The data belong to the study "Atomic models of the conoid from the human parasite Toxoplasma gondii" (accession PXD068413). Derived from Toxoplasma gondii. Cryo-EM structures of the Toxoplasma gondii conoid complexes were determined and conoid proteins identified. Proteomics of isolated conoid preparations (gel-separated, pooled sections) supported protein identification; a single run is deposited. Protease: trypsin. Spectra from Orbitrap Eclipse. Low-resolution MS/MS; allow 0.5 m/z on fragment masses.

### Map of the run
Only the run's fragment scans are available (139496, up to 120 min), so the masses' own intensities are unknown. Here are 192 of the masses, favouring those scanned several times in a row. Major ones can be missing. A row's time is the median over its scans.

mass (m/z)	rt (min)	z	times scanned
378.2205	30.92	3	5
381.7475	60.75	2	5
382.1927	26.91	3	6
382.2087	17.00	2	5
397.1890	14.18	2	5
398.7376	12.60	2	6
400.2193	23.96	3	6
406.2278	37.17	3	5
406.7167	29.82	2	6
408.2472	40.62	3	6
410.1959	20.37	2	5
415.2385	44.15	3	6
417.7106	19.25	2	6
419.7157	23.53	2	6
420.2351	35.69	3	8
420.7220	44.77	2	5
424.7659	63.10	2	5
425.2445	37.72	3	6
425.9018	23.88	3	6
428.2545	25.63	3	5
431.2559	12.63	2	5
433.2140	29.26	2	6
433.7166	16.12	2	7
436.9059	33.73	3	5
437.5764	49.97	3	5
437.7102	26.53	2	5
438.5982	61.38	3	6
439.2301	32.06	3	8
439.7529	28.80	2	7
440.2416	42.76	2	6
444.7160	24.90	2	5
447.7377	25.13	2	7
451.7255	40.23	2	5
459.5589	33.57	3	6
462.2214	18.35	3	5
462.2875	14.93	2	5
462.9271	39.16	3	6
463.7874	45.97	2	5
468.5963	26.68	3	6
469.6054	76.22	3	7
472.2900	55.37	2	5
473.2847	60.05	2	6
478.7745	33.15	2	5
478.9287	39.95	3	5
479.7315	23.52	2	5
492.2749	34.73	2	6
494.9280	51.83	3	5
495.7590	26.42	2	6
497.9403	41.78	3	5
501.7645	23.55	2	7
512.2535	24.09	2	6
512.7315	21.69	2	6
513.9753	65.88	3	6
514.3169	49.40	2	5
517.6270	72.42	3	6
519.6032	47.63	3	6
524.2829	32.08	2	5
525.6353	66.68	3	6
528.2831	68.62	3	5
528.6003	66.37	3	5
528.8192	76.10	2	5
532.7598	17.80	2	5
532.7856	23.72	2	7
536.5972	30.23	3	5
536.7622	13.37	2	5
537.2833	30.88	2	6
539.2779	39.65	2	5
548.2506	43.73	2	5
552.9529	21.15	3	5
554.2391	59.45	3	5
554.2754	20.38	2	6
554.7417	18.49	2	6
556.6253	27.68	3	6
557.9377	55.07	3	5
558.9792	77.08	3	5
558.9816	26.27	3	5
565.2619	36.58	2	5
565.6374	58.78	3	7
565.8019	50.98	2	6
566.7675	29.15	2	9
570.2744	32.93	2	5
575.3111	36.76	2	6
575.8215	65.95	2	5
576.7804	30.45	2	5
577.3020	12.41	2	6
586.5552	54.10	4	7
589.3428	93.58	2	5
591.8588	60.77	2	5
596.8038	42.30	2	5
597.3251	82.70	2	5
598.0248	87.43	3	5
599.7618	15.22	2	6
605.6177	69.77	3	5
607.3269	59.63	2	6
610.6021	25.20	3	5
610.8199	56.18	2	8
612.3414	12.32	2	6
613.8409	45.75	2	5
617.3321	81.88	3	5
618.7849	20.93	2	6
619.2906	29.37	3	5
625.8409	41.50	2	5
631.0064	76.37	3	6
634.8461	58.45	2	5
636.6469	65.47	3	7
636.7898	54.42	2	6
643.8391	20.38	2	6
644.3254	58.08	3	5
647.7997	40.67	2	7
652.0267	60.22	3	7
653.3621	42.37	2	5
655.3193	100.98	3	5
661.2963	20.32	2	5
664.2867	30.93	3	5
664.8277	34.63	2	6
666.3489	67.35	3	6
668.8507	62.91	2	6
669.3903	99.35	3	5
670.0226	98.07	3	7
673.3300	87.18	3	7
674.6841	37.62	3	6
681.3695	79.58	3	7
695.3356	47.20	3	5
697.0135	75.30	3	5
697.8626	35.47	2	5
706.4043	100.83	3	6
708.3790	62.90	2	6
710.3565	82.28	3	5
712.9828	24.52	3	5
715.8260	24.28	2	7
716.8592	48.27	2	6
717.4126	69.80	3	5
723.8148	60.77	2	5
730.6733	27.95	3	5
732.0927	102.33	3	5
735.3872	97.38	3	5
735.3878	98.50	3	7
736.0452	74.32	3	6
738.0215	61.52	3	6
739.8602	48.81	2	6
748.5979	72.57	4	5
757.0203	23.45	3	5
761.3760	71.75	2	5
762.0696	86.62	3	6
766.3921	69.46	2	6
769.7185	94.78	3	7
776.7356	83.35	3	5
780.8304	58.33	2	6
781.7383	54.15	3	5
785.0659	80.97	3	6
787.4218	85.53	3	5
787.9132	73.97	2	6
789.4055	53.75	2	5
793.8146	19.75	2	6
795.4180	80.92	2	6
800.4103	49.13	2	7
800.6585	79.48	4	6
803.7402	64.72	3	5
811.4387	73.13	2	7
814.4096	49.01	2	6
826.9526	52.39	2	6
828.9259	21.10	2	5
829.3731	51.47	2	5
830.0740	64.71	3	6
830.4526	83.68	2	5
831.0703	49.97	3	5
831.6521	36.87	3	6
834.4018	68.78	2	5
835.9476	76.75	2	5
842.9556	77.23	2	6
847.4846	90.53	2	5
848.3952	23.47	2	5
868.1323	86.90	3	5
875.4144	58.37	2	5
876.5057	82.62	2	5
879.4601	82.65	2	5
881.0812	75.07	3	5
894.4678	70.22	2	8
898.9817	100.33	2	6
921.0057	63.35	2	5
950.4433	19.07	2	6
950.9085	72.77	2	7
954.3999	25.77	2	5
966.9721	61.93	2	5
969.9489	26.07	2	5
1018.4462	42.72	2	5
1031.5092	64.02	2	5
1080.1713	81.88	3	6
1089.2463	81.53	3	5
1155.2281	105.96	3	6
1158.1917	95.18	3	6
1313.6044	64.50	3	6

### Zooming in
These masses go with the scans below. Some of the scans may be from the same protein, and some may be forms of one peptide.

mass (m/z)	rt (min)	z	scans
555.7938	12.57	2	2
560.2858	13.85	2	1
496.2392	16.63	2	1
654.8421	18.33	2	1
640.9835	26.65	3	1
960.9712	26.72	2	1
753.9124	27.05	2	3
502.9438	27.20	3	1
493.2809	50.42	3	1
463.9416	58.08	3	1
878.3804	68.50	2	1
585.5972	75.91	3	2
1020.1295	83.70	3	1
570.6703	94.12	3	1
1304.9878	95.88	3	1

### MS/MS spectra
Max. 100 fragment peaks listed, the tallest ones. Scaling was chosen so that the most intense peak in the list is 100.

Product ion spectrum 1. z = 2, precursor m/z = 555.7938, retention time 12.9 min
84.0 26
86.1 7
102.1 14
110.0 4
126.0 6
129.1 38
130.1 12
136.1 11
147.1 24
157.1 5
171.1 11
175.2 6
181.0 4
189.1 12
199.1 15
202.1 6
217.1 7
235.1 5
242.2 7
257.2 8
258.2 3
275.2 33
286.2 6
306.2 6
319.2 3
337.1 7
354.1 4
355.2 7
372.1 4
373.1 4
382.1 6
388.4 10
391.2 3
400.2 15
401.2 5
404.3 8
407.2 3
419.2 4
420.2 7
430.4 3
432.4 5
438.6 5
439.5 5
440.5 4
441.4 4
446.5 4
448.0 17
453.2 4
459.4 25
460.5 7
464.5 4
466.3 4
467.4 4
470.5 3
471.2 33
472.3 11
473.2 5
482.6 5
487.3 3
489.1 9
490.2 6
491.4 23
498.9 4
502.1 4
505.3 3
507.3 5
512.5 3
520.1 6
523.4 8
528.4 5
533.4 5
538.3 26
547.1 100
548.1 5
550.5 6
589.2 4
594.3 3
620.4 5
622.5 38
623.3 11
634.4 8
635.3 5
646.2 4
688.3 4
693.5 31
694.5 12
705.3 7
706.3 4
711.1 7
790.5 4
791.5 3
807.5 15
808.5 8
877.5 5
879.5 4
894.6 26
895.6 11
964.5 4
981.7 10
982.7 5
Plausible peptides:
1. ESSNAYAIKK	99%
Protein: Ribosomal protein RPS5 (RPS5, A0A125YNF9)
Peaks accounted for: p-H2O++ = 547.1; y1-H2O = 129.1; y5 = 622.5; b5-H2O = 471.2; y2 = 275.2; y6 = 693.5; y8 = 894.6; y4 = 459.4; y1 = 147.1; y9++ = 491.4; y8++ = 448.0; y7 = 807.5; b2-H2O = 199.1; b4-H2O = 400.2; a1 = 102.1; y6 M+1 = 694.5; a2 = 189.1; y5 M+1 = 623.3; y8 M+1 = 895.6; imm. Y = 136.1; y3 = 388.4; y9 = 981.7; b5 = 489.1; b6-H2O = 634.4; y2-H2O = 257.2; y7 M+1 = 808.5; b2 = 217.1; b7-H2O = 705.3; y4 M+1 = 460.5; imm. L/I = 86.1; b3-H2O = 286.2; y9 M+1 = 982.7; y8-NH3 = 877.5; y7-NH3 = 790.5

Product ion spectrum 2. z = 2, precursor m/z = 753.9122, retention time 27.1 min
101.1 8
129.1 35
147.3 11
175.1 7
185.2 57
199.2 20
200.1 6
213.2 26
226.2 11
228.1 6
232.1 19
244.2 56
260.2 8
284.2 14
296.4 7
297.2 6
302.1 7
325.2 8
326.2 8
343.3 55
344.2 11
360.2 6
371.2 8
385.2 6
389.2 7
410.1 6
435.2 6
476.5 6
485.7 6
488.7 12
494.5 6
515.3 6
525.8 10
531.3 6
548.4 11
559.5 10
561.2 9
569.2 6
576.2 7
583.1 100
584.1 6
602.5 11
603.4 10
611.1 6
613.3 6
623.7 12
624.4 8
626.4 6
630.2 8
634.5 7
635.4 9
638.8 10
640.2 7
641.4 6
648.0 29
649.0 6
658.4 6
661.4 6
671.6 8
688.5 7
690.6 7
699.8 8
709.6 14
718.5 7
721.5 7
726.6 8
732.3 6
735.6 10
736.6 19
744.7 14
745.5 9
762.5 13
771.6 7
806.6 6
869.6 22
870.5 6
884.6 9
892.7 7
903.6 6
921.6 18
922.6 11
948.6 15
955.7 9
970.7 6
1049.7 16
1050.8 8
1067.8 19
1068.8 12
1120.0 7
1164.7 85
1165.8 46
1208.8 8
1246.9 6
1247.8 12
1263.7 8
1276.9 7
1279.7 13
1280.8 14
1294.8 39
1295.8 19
Plausible peptides:
1. KVDPPTPAVAASEPK	99%
Protein: Uncharacterized protein (TGME49_235690, S8GE50)
Peaks accounted for: y12++ = 583.1; y12 = 1164.7; y2 = 244.2; b3 = 343.3; y12 M+1 = 1165.8; y1-H2O = 129.1; y9 = 869.6; y11 = 1067.8; y13 M+1 = 1280.8; y13 = 1279.7; y11 M+1 = 1068.8; y2-H2O = 226.2; y1 = 147.3; y6 = 602.5; b7 = 735.6; b3-H2O = 325.2; a1 = 101.1; b13 = 1263.7; b7-NH3 = 718.5; b2 = 228.1; y9 M+1 = 870.5; y5 = 531.3; y10 = 970.7; b8 = 806.6

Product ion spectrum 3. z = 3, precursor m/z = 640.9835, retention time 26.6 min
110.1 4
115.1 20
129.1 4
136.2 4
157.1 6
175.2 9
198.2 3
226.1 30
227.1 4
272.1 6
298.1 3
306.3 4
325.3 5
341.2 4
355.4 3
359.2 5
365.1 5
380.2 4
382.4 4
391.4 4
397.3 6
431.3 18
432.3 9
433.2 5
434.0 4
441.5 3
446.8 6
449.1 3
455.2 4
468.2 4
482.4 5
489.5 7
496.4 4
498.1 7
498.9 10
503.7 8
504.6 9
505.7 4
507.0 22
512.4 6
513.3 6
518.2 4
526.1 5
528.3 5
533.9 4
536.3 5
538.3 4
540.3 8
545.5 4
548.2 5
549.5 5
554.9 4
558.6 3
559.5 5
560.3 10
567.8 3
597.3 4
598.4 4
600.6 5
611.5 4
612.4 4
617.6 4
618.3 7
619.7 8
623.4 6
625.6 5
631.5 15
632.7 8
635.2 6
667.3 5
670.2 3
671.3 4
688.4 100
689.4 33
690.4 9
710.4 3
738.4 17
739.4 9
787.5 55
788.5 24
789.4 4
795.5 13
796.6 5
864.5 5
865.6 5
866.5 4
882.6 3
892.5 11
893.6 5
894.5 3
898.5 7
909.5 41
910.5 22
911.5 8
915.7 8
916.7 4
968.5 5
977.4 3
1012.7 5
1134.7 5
Plausible peptides:
1. LEHC[+57.0215]VVGNPQVGAEGAQR	99%
Protein: Uncharacterized protein (TGME49_235690, S8GE50)
Peaks accounted for: y7 = 688.4; y8 = 787.5; b8 = 909.5; y7 M+1 = 689.4; y8 M+1 = 788.5; y10++ = 507.0; b8 M+1 = 910.5; y4 = 431.3; b6 = 738.4; y6 = 631.5; b7 = 795.5; b8-NH3 = 892.5; y5 = 560.3; y1 = 175.2; b6 M+1 = 739.4; y6 M+1 = 632.7; b4 = 540.3; b7 M+1 = 796.6; b8-NH3 M+1 = 893.6; b10 = 1134.7; y10 = 1012.7; b3 = 380.2; imm. H = 110.1; b10++ = 567.8

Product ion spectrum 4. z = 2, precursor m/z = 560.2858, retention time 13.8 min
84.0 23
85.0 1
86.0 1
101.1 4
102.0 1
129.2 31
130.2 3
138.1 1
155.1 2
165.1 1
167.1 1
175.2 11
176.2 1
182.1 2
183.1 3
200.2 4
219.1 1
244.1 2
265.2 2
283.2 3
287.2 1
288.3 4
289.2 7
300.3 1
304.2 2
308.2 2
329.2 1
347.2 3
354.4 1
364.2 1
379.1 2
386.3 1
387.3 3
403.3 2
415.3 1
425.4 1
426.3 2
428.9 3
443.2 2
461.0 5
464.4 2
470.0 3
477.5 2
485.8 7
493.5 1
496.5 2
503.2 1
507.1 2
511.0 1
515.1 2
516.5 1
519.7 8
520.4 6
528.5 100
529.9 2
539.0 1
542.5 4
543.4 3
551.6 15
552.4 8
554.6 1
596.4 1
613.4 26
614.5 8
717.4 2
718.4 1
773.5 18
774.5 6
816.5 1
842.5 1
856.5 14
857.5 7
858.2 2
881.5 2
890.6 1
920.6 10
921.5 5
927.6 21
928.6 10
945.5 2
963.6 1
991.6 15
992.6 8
Plausible peptides:
1. KAM[+15.9949]C[+57.0215]PIVER	99%
Protein: Ribosomal protein RPS5 (RPS5, A0A125YNF9)
Peaks accounted for: y5 = 613.4; b8-H2O = 927.6; y6 = 773.5; y8 = 991.6; p-H2O++ = 551.6; y1 = 175.2; b8-H2O M+1 = 928.6; y7 = 920.6; y8 M+1 = 992.6; y5 M+1 = 614.5; y6 M+1 = 774.5; y7 M+1 = 921.5; y7++ = 461.0; a1 = 101.1; b2 = 200.2; y6++ = 387.3; b3 = 347.2; b2-NH3 = 183.1; b6 = 717.4; y2 = 304.2; y8++ = 496.5; b6 M+1 = 718.4

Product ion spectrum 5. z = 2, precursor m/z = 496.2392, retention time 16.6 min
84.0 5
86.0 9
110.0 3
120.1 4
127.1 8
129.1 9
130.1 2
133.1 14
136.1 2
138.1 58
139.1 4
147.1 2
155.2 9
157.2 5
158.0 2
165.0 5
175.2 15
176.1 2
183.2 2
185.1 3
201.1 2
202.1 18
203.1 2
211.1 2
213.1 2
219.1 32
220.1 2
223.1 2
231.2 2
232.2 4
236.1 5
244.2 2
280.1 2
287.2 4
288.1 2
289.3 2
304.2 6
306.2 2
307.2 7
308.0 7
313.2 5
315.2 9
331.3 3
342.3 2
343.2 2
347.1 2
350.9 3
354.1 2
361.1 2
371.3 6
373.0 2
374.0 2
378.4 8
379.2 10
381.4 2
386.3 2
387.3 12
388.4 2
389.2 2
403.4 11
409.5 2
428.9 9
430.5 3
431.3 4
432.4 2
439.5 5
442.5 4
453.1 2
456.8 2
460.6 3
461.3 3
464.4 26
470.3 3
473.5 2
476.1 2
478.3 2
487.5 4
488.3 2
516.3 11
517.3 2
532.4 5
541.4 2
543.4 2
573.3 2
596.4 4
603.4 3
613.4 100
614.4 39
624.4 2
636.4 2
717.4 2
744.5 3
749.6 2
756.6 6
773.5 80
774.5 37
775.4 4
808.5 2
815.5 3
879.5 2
Relative to scan 4, this peptide measures about 128.09 Da lighter. The peaks in common include scan 4's y1, y2, y5, y6 and y6++. Moved by the same mass: that scan's b3 to 219.1 (b2 here).
Plausible peptides:
1. AM[+15.9949]C[+57.0215]PIVER	99%
Protein: Ribosomal protein RPS5 (RPS5, A0A125YNF9)
Peaks accounted for: y5 = 613.4; y6 = 773.5; y5 M+1 = 614.4; y6 M+1 = 774.5; b2 = 219.1; b2-NH3 = 202.1; y1 = 175.2; y6++ = 387.3; y3 = 403.4; y4 = 516.3; b3 = 379.2; imm. L/I = 86.0; y5++ = 307.2; y2 = 304.2; y1-H2O = 157.2; y2-NH3 = 287.2; y5-NH3 = 596.4; y4 M+1 = 517.3

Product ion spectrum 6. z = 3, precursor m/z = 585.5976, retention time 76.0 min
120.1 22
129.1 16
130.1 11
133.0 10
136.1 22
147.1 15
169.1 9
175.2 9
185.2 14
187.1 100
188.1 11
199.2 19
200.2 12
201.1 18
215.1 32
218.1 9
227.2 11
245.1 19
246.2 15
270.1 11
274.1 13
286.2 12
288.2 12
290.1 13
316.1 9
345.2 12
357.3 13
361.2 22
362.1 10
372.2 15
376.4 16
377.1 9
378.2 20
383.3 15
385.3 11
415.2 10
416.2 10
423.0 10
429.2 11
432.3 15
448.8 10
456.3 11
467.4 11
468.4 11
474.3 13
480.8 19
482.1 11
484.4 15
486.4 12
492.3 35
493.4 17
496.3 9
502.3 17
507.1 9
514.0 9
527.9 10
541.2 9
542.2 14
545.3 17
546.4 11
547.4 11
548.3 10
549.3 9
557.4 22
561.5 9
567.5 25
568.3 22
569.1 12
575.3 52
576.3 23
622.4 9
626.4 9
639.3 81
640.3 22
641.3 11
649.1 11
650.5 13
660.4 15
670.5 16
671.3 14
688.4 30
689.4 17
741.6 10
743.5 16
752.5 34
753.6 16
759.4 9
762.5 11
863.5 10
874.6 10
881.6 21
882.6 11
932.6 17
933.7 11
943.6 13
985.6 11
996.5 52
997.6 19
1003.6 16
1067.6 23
Plausible peptides:
1. TIAEC[+57.0215]LADEIM[+15.9949]NC[+57.0215]AK	99%
Protein: Ribosomal protein RPS5 (RPS5, A0A125YNF9)
Peaks accounted for: a2 = 187.1; y5 = 639.3; b5 = 575.3; y8 = 996.5; y4 = 492.3; y6 = 752.5; b2 = 215.1; b6 = 688.4; b5 M+1 = 576.3; y9 = 1067.6; b5-H2O = 557.4; y5 M+1 = 640.3; y3 = 378.2; y8 M+1 = 997.6; b9++ = 502.3; y6 M+1 = 753.6; b9 = 1003.6; y4-H2O = 474.3; b3 = 286.2; b8 = 874.6; y2 = 218.1; b7 = 759.4; y5-NH3 = 622.4

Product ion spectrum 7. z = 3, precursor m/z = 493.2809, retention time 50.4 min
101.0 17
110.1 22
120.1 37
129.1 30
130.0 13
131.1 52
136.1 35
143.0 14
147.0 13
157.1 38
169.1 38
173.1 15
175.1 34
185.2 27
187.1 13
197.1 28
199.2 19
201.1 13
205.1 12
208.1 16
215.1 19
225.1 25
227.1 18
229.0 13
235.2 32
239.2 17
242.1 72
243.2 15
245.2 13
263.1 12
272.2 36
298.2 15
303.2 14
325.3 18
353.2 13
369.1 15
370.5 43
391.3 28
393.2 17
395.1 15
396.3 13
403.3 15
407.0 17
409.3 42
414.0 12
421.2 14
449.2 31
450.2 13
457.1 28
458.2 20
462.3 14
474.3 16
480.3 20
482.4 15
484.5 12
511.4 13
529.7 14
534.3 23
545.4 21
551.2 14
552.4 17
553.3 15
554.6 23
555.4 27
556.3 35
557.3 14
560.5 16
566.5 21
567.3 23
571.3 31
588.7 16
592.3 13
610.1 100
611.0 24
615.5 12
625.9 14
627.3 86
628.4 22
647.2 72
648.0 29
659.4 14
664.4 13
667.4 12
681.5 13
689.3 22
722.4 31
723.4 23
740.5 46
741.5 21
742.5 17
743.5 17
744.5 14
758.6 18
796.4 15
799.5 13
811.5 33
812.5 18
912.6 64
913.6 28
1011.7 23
Plausible peptides:
1. LQQPVTALAFHPR	99%
Protein: Ribosome biogenesis protein BOP1 homolog (TGME49_301390, A0A125YLE8)
Peaks accounted for: y5 = 627.3; b2 = 242.1; y8 = 912.6; y6 = 740.5; y3 = 409.3; y1-H2O = 157.1; imm. F = 120.1; y2 = 272.2; y4 = 556.3; y1 = 175.1; y7 = 811.5; y8 M+1 = 913.6; y8++ = 457.1; y3-H2O = 391.3; b2-NH3 = 225.1; y9 = 1011.7; imm. H = 110.1; y5 M+1 = 628.4; y6 M+1 = 741.5; y7 M+1 = 812.5; y4 M+1 = 557.3; b3-NH3 = 353.2; b6 = 667.4

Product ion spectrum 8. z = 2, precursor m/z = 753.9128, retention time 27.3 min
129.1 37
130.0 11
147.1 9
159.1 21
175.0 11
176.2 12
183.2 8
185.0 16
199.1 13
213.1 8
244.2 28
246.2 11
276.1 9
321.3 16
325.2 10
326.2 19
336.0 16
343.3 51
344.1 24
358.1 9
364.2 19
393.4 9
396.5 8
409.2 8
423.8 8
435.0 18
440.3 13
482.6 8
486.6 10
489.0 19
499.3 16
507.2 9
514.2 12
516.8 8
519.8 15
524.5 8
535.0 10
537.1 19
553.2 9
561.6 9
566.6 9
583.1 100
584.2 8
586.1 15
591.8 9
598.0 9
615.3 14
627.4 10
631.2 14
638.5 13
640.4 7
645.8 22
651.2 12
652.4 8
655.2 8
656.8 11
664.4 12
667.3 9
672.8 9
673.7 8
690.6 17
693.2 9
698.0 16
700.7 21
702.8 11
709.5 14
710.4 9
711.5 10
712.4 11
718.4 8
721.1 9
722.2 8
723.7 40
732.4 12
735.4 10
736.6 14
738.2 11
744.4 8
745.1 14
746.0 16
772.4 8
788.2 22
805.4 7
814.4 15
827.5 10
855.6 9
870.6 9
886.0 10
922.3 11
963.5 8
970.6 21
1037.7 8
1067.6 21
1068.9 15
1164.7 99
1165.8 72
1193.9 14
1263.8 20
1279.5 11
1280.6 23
Same precursor as scan 2 and at about the same time. The peaks in common include scan 2's b13, y1, y2, y10, y11, y12, y12++ and y13.
Plausible peptides:
1. KVDPPTPAVAASEPK	99%
Protein: Uncharacterized protein (TGME49_235690, S8GE50)
Peaks accounted for: y12++ = 583.1; y12 = 1164.7; y12 M+1 = 1165.8; b3 = 343.3; y1-H2O = 129.1; y2 = 244.2; y10 = 970.6; y11 = 1067.6; b13 = 1263.8; b3-NH3 = 326.2; p-H2O++ = 745.1; b4 = 440.3; b6 = 638.5; y13 = 1279.5; b7 = 735.4; b3-H2O = 325.2; y1 = 147.1; y8 = 772.4; b11++ = 524.5; b7-NH3 = 718.4; y13++ = 640.4

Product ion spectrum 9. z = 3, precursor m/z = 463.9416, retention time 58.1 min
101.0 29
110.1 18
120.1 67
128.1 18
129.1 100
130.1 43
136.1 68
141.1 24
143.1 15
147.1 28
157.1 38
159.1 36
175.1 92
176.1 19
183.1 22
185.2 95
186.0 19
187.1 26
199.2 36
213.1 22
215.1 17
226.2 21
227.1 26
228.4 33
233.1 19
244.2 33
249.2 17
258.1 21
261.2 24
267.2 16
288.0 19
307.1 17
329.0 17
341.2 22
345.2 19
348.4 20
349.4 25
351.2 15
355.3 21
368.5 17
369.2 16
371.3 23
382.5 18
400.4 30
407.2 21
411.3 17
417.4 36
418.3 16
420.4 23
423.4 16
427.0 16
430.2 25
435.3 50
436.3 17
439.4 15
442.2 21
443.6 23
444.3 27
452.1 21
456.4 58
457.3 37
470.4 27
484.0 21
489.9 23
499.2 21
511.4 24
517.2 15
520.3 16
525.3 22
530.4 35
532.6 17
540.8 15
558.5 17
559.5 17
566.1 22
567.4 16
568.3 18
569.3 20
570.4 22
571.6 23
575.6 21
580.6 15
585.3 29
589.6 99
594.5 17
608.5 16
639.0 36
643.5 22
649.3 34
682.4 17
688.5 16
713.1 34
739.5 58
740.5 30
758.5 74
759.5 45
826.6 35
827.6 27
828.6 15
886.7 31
Plausible peptides:
1. LVGAYKDLILER	99%
Protein: Ribosome biogenesis protein BOP1 homolog (TGME49_301390, A0A125YLE8)
Peaks accounted for: y10++ = 589.6; a2 = 185.2; y1 = 175.1; y6 = 758.5; imm. Y = 136.1; y6 M+1 = 759.5; y1-H2O = 157.1; y11++ = 639.0; y3 = 417.4; y4 = 530.4; y7 = 886.7; b2 = 213.1; y8++ = 525.3; b4 = 341.2; y5 = 643.5; b11++ = 608.5

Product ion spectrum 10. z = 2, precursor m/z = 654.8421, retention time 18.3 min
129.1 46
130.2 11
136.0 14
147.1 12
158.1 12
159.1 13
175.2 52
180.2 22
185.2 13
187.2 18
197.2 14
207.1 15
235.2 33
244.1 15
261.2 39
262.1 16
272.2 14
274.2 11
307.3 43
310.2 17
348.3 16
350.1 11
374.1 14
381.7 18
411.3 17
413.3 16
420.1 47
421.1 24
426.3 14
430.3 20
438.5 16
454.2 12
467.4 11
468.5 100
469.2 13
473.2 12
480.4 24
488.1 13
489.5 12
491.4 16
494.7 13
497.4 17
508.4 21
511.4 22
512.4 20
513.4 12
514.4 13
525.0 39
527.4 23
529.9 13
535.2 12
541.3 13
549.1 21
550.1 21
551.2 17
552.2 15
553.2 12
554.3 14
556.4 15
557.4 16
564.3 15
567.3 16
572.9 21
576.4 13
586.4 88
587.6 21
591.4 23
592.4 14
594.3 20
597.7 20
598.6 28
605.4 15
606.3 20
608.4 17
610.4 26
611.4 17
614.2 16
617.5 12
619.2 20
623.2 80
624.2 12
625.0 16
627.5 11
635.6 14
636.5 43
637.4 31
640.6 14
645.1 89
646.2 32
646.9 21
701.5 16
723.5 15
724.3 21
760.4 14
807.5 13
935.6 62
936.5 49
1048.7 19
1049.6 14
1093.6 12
Plausible peptides:
1. IM[+15.9949]LPHDPEGKR	90%
Protein: 40S ribosomal protein S3 (RPS3, S8EZS1)
Peaks accounted for: y8++ = 468.5; y5 = 586.4; y8 = 935.6; y1 = 175.2; y7++ = 420.1; y9++ = 525.0; b2 = 261.2; y10++ = 598.6; y9 = 1048.7; b5 = 608.4; y6 = 701.5; b6 = 723.5; b3 = 374.1; y9 M+1 = 1049.6; y4 = 489.5

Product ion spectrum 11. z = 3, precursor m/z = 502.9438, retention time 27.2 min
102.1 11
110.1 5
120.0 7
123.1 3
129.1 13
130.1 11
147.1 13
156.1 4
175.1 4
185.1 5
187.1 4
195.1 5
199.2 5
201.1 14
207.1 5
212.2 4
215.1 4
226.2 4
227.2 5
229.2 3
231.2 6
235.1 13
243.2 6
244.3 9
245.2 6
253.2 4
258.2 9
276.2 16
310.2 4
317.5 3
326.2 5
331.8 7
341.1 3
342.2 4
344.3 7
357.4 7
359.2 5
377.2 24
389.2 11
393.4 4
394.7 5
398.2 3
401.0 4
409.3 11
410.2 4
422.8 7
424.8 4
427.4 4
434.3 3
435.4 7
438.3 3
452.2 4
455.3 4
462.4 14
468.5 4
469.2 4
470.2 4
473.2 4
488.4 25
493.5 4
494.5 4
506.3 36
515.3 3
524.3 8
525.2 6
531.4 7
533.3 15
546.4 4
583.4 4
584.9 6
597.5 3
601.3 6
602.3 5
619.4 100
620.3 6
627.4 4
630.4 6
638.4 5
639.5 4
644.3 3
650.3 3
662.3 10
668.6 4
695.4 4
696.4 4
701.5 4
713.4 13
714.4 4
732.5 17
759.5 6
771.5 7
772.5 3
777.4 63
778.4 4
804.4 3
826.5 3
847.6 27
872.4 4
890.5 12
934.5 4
The same neutral mass as scan 8, in a different charge state and at about the same time. The peaks in common include that scan's b6, b11++, y1 and y2.
Plausible peptides:
1. KVDPPTPAVAASEPK	98%
Protein: Uncharacterized protein (TGME49_235690, S8GE50)
Peaks accounted for: y1 = 147.1; y1-H2O = 129.1; y2 = 244.3; b11++ = 524.3; b6 = 638.4

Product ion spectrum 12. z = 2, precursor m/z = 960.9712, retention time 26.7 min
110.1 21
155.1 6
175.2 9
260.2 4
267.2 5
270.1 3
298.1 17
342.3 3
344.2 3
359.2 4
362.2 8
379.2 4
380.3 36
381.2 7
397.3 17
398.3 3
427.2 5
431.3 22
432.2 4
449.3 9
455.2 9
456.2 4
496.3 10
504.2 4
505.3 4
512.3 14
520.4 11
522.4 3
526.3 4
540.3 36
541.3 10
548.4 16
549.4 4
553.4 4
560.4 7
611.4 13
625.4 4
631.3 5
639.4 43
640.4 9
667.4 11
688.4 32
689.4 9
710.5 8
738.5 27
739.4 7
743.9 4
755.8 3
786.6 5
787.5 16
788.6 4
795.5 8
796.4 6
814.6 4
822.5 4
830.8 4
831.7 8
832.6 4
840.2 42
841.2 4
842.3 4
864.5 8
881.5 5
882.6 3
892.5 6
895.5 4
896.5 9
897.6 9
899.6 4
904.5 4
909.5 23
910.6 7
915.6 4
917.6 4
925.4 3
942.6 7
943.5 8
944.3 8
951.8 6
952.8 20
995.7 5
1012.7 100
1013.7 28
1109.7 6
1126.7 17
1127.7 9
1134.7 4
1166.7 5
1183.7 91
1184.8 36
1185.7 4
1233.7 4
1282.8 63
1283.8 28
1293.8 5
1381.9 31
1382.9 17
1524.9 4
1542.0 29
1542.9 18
Same neutral mass as scan 3, in a different charge state and at about the same time. Shared peaks include scan 3's b8, b10, y1, y4, y5, y7, y8 and y10.
Plausible peptides:
1. LEHC[+57.0215]VVGNPQVGAEGAQR	99%
Protein: Uncharacterized protein (TGME49_235690, S8GE50)
Peaks accounted for: y10 = 1012.7; y12 = 1183.7; y13 = 1282.8; b5 = 639.4; y16++ = 840.2; b4 = 540.3; b3 = 380.3; y12 M+1 = 1184.8; y7 = 688.4; y14 = 1381.9; y15 = 1542.0; y10 M+1 = 1013.7; y13 M+1 = 1283.8; b6 = 738.5; b8 = 909.5; y4 = 431.3; imm. H = 110.1; y15 M+1 = 1542.9; y14 M+1 = 1382.9; y11 = 1126.7; y8 = 787.5; a4 = 512.3; a5 = 611.4; b4 M+1 = 541.3; y7 M+1 = 689.4; y11 M+1 = 1127.7; b5 M+1 = 640.4; y1 = 175.2; b3-H2O = 362.2; a6 = 710.5; b7 = 795.5; y5 = 560.4; b3 M+1 = 381.2; b6 M+1 = 739.4; b8 M+1 = 910.6; y11-NH3 = 1109.7; b8-NH3 = 892.5; y10-NH3 = 995.7; y12-NH3 = 1166.7; a8 = 881.5; b11 = 1233.7; y15-NH3 = 1524.9; y9 = 915.6; b10 = 1134.7; y17++ = 904.5; y8 M+1 = 788.6; y4 M+1 = 432.2; b4-H2O = 522.4

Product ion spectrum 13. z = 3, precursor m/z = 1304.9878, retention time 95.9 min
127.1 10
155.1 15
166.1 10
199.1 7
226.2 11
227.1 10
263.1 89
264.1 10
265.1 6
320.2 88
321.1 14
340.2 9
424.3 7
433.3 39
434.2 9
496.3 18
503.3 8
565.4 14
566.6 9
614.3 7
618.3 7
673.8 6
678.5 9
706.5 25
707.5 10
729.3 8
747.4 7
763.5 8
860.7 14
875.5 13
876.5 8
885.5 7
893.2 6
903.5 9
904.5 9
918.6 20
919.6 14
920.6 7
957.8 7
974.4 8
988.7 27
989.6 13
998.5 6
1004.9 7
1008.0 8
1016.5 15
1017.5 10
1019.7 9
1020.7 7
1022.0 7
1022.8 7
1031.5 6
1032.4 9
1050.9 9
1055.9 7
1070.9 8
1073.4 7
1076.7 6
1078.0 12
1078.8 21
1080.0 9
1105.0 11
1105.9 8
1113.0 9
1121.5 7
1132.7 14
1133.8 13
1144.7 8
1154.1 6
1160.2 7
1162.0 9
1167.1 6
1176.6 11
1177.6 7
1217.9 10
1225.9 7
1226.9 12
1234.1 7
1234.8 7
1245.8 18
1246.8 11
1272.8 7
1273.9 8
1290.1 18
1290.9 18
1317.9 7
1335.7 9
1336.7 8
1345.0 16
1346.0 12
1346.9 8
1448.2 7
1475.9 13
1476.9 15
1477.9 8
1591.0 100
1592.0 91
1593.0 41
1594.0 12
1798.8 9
Plausible peptides:
1. RGPANPLPDTIIVMDPKPEIPVVQPEEM[+15.9949]DEGVLGPM[+15.9949]	99%
Protein: 40S ribosomal protein S3 (RPS3, S8EZS1)
Peaks accounted for: b15 = 1591.0; b15 M+1 = 1592.0; y2 = 263.1; y3 = 320.2; y4 = 433.3; b7 = 706.5; b9 = 918.6; b12 = 1245.8; b24++ = 1290.1; b5 = 496.3; b13 = 1345.0; b14 M+1 = 1476.9; a6 = 565.4; b9 M+1 = 919.6; b11 = 1132.7; b14 = 1475.9; b20++ = 1078.0; b13 M+1 = 1346.0; b22++ = 1176.6; b12 M+1 = 1246.8; b7 M+1 = 707.5; y1 = 166.1; y12 = 1335.7; a7 = 678.5; y4 M+1 = 434.2; y21++ = 1162.0; b10 = 1019.7; y12 M+1 = 1336.7; b23++ = 1225.9; b10 M+1 = 1020.7

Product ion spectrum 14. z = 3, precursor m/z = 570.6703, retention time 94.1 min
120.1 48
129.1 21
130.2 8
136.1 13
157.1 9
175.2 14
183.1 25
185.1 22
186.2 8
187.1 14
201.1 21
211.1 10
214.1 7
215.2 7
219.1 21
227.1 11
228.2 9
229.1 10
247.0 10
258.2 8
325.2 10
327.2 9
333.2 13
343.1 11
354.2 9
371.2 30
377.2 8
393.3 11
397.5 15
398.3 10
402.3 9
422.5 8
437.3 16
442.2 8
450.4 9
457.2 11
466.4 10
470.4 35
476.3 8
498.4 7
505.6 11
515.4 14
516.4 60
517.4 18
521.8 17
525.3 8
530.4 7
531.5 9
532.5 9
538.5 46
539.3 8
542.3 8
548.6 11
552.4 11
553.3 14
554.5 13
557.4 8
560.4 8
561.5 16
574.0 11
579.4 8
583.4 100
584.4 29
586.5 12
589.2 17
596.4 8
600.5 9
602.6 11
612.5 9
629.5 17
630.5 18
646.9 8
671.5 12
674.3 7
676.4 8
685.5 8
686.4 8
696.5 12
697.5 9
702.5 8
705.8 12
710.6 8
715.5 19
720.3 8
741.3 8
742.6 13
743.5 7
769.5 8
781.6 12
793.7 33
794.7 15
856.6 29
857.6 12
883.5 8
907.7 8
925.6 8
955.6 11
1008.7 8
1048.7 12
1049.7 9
Plausible peptides:
1. VFNDLITNPLIVPVR	99%
Protein: Ribosome biogenesis protein BOP1 homolog (TGME49_301390, A0A125YLE8)
Peaks accounted for: y5 = 583.4; imm. F = 120.1; y4 = 470.4; y7 = 793.7; y3 = 371.2; y5 M+1 = 584.4; y10++ = 561.5; y7++ = 397.5; y7 M+1 = 794.7; y1 = 175.2; a3 = 333.2; y6 = 696.5; b2-H2O = 229.1; b7++ = 402.3; y3-NH3 = 354.2; y9 = 1008.7; b6 = 702.5; b4 = 476.3; y8 = 907.7; a6 = 674.3

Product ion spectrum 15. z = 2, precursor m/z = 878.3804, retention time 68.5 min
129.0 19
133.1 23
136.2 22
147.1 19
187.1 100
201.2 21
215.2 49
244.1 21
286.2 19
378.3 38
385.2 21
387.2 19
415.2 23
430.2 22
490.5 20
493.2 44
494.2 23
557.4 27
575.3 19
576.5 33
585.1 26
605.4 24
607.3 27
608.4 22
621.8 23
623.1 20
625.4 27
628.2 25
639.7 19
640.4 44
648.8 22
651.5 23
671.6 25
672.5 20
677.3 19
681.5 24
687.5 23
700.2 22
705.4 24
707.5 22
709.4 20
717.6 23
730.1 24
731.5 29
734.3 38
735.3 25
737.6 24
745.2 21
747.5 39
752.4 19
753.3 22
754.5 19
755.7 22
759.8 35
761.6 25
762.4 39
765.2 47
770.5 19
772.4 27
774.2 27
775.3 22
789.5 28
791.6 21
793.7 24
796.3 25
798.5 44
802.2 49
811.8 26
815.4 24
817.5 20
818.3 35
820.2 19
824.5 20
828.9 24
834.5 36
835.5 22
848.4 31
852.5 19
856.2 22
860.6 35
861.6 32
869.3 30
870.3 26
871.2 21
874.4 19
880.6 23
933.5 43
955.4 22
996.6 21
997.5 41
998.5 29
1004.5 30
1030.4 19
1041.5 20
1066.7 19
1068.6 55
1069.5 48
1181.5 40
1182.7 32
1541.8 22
Compared with scan 6, the neutral mass is about 0.98 Da heavier. Shared peaks include that scan's b2, b3, b5, b8 and y3.
Plausible peptides:
1. TIAEC[+57.0215]LADEIM[+15.9949]N[+0.9840]C[+57.0215]AK	99%
Protein: Ribosomal protein RPS5 (RPS5, A0A125YNF9)
Peaks accounted for: a2 = 187.1; y9 = 1068.6; b2 = 215.2; y5 = 640.4; y4 = 493.2; y8 = 997.5; y10 = 1181.5; y3 = 378.3; y10 M+1 = 1182.7; p-H2O++ = 869.3; y8 M+1 = 998.5; b5-H2O = 557.4; y11++ = 671.6; b4 = 415.2; y6 = 753.3; y13 = 1541.8; y2-NH3 = 201.2; b3 = 286.2; b8 = 874.4; a4 = 387.2; b5 = 575.3; y1 = 147.1

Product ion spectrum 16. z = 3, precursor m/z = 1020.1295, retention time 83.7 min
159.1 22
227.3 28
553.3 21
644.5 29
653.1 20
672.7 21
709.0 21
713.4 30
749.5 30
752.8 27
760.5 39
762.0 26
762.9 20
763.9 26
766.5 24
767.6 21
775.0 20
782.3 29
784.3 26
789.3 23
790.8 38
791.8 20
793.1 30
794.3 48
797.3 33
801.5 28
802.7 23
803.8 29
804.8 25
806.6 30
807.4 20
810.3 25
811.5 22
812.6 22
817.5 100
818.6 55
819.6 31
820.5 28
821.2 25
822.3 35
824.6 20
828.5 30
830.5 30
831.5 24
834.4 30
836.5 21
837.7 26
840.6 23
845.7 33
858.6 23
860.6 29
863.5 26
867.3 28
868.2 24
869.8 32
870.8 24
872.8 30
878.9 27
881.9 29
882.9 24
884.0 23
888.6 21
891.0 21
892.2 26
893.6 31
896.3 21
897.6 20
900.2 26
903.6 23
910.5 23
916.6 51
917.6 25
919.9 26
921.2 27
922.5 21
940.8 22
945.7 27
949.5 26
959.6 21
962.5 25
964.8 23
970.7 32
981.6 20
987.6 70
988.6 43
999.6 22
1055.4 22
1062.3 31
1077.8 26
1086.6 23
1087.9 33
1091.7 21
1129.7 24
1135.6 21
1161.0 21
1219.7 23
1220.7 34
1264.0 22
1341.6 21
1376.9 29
Plausible peptides:
1. SGDAAELSAC[+57.0215]C[+57.0215]VDYTGQWVAVGGADQTLR with an M+1 precursor	75%
2. other	25%
Protein: Ribosome biogenesis protein BOP1 homolog (TGME49_301390, A0A125YLE8), if the peptide is right
Peaks accounted for: y8 = 817.5; y10 = 987.6; y8 M+1 = 818.6; y9 = 916.6; y10 M+1 = 988.6; y7 = 760.5; b17++ = 893.6; b8-H2O = 713.4; b7 = 644.5; b9-H2O = 784.3; b10 = 962.5; y9 M+1 = 917.6; y11 = 1086.6; imm. W = 159.1

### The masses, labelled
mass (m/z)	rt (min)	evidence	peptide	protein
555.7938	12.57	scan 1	ESSNAYAIKK	RPS5
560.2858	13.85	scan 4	KAM[+15.9949]C[+57.0215]PIVER	RPS5
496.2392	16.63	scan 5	AM[+15.9949]C[+57.0215]PIVER	RPS5
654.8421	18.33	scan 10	IM[+15.9949]LPHDPEGKR	RPS3
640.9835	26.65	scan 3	LEHC[+57.0215]VVGNPQVGAEGAQR	Uncharacterized protein (S8GE50)
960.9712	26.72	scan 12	LEHC[+57.0215]VVGNPQVGAEGAQR	Uncharacterized protein (S8GE50)
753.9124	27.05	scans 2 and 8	KVDPPTPAVAASEPK	Uncharacterized protein (S8GE50)
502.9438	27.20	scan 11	KVDPPTPAVAASEPK	Uncharacterized protein (S8GE50)
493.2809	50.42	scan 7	LQQPVTALAFHPR	Ribosome biogenesis protein BOP1 homolog (A0A125YLE8)
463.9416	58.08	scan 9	LVGAYKDLILER	Ribosome biogenesis protein BOP1 homolog (A0A125YLE8)
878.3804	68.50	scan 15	TIAEC[+57.0215]LADEIM[+15.9949]N[+0.9840]C[+57.0215]AK	RPS5
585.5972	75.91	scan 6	TIAEC[+57.0215]LADEIM[+15.9949]NC[+57.0215]AK	RPS5
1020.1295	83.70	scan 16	SGDAAELSAC[+57.0215]C[+57.0215]VDYTGQWVAVGGADQTLR with an M+1 precursor (uncertain)	Ribosome biogenesis protein BOP1 homolog (A0A125YLE8), if the peptide is right
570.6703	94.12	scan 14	VFNDLITNPLIVPVR	Ribosome biogenesis protein BOP1 homolog (A0A125YLE8)
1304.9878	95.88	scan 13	RGPANPLPDTIIVMDPKPEIPVVQPEEM[+15.9949]DEGVLGPM[+15.9949]	RPS3

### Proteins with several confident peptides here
- Scans 1, 4, 5, 6 and 15: 4 peptides of Ribosomal protein RPS5 (RPS5, A0A125YNF9). These scans cover residues 51-59 and 156-180 of its 192 residues.
- Scans 2, 3, 8, 11 and 12: 2 peptides of Uncharacterized protein (TGME49_235690, S8GE50). These scans cover residues 59-76 and 204-218 of its 238 residues.
- Scans 7, 9 and 14: 3 peptides of Ribosome biogenesis protein BOP1 homolog (TGME49_301390, A0A125YLE8). These scans cover residues 482-493, 622-634 and 999-1013 of its 1052 residues. Scan 16 may belong here too.
- Scans 10 and 13: 2 peptides of 40S ribosomal protein S3 (RPS3, S8EZS1). These scans cover residues 210-255 of its 255 residues.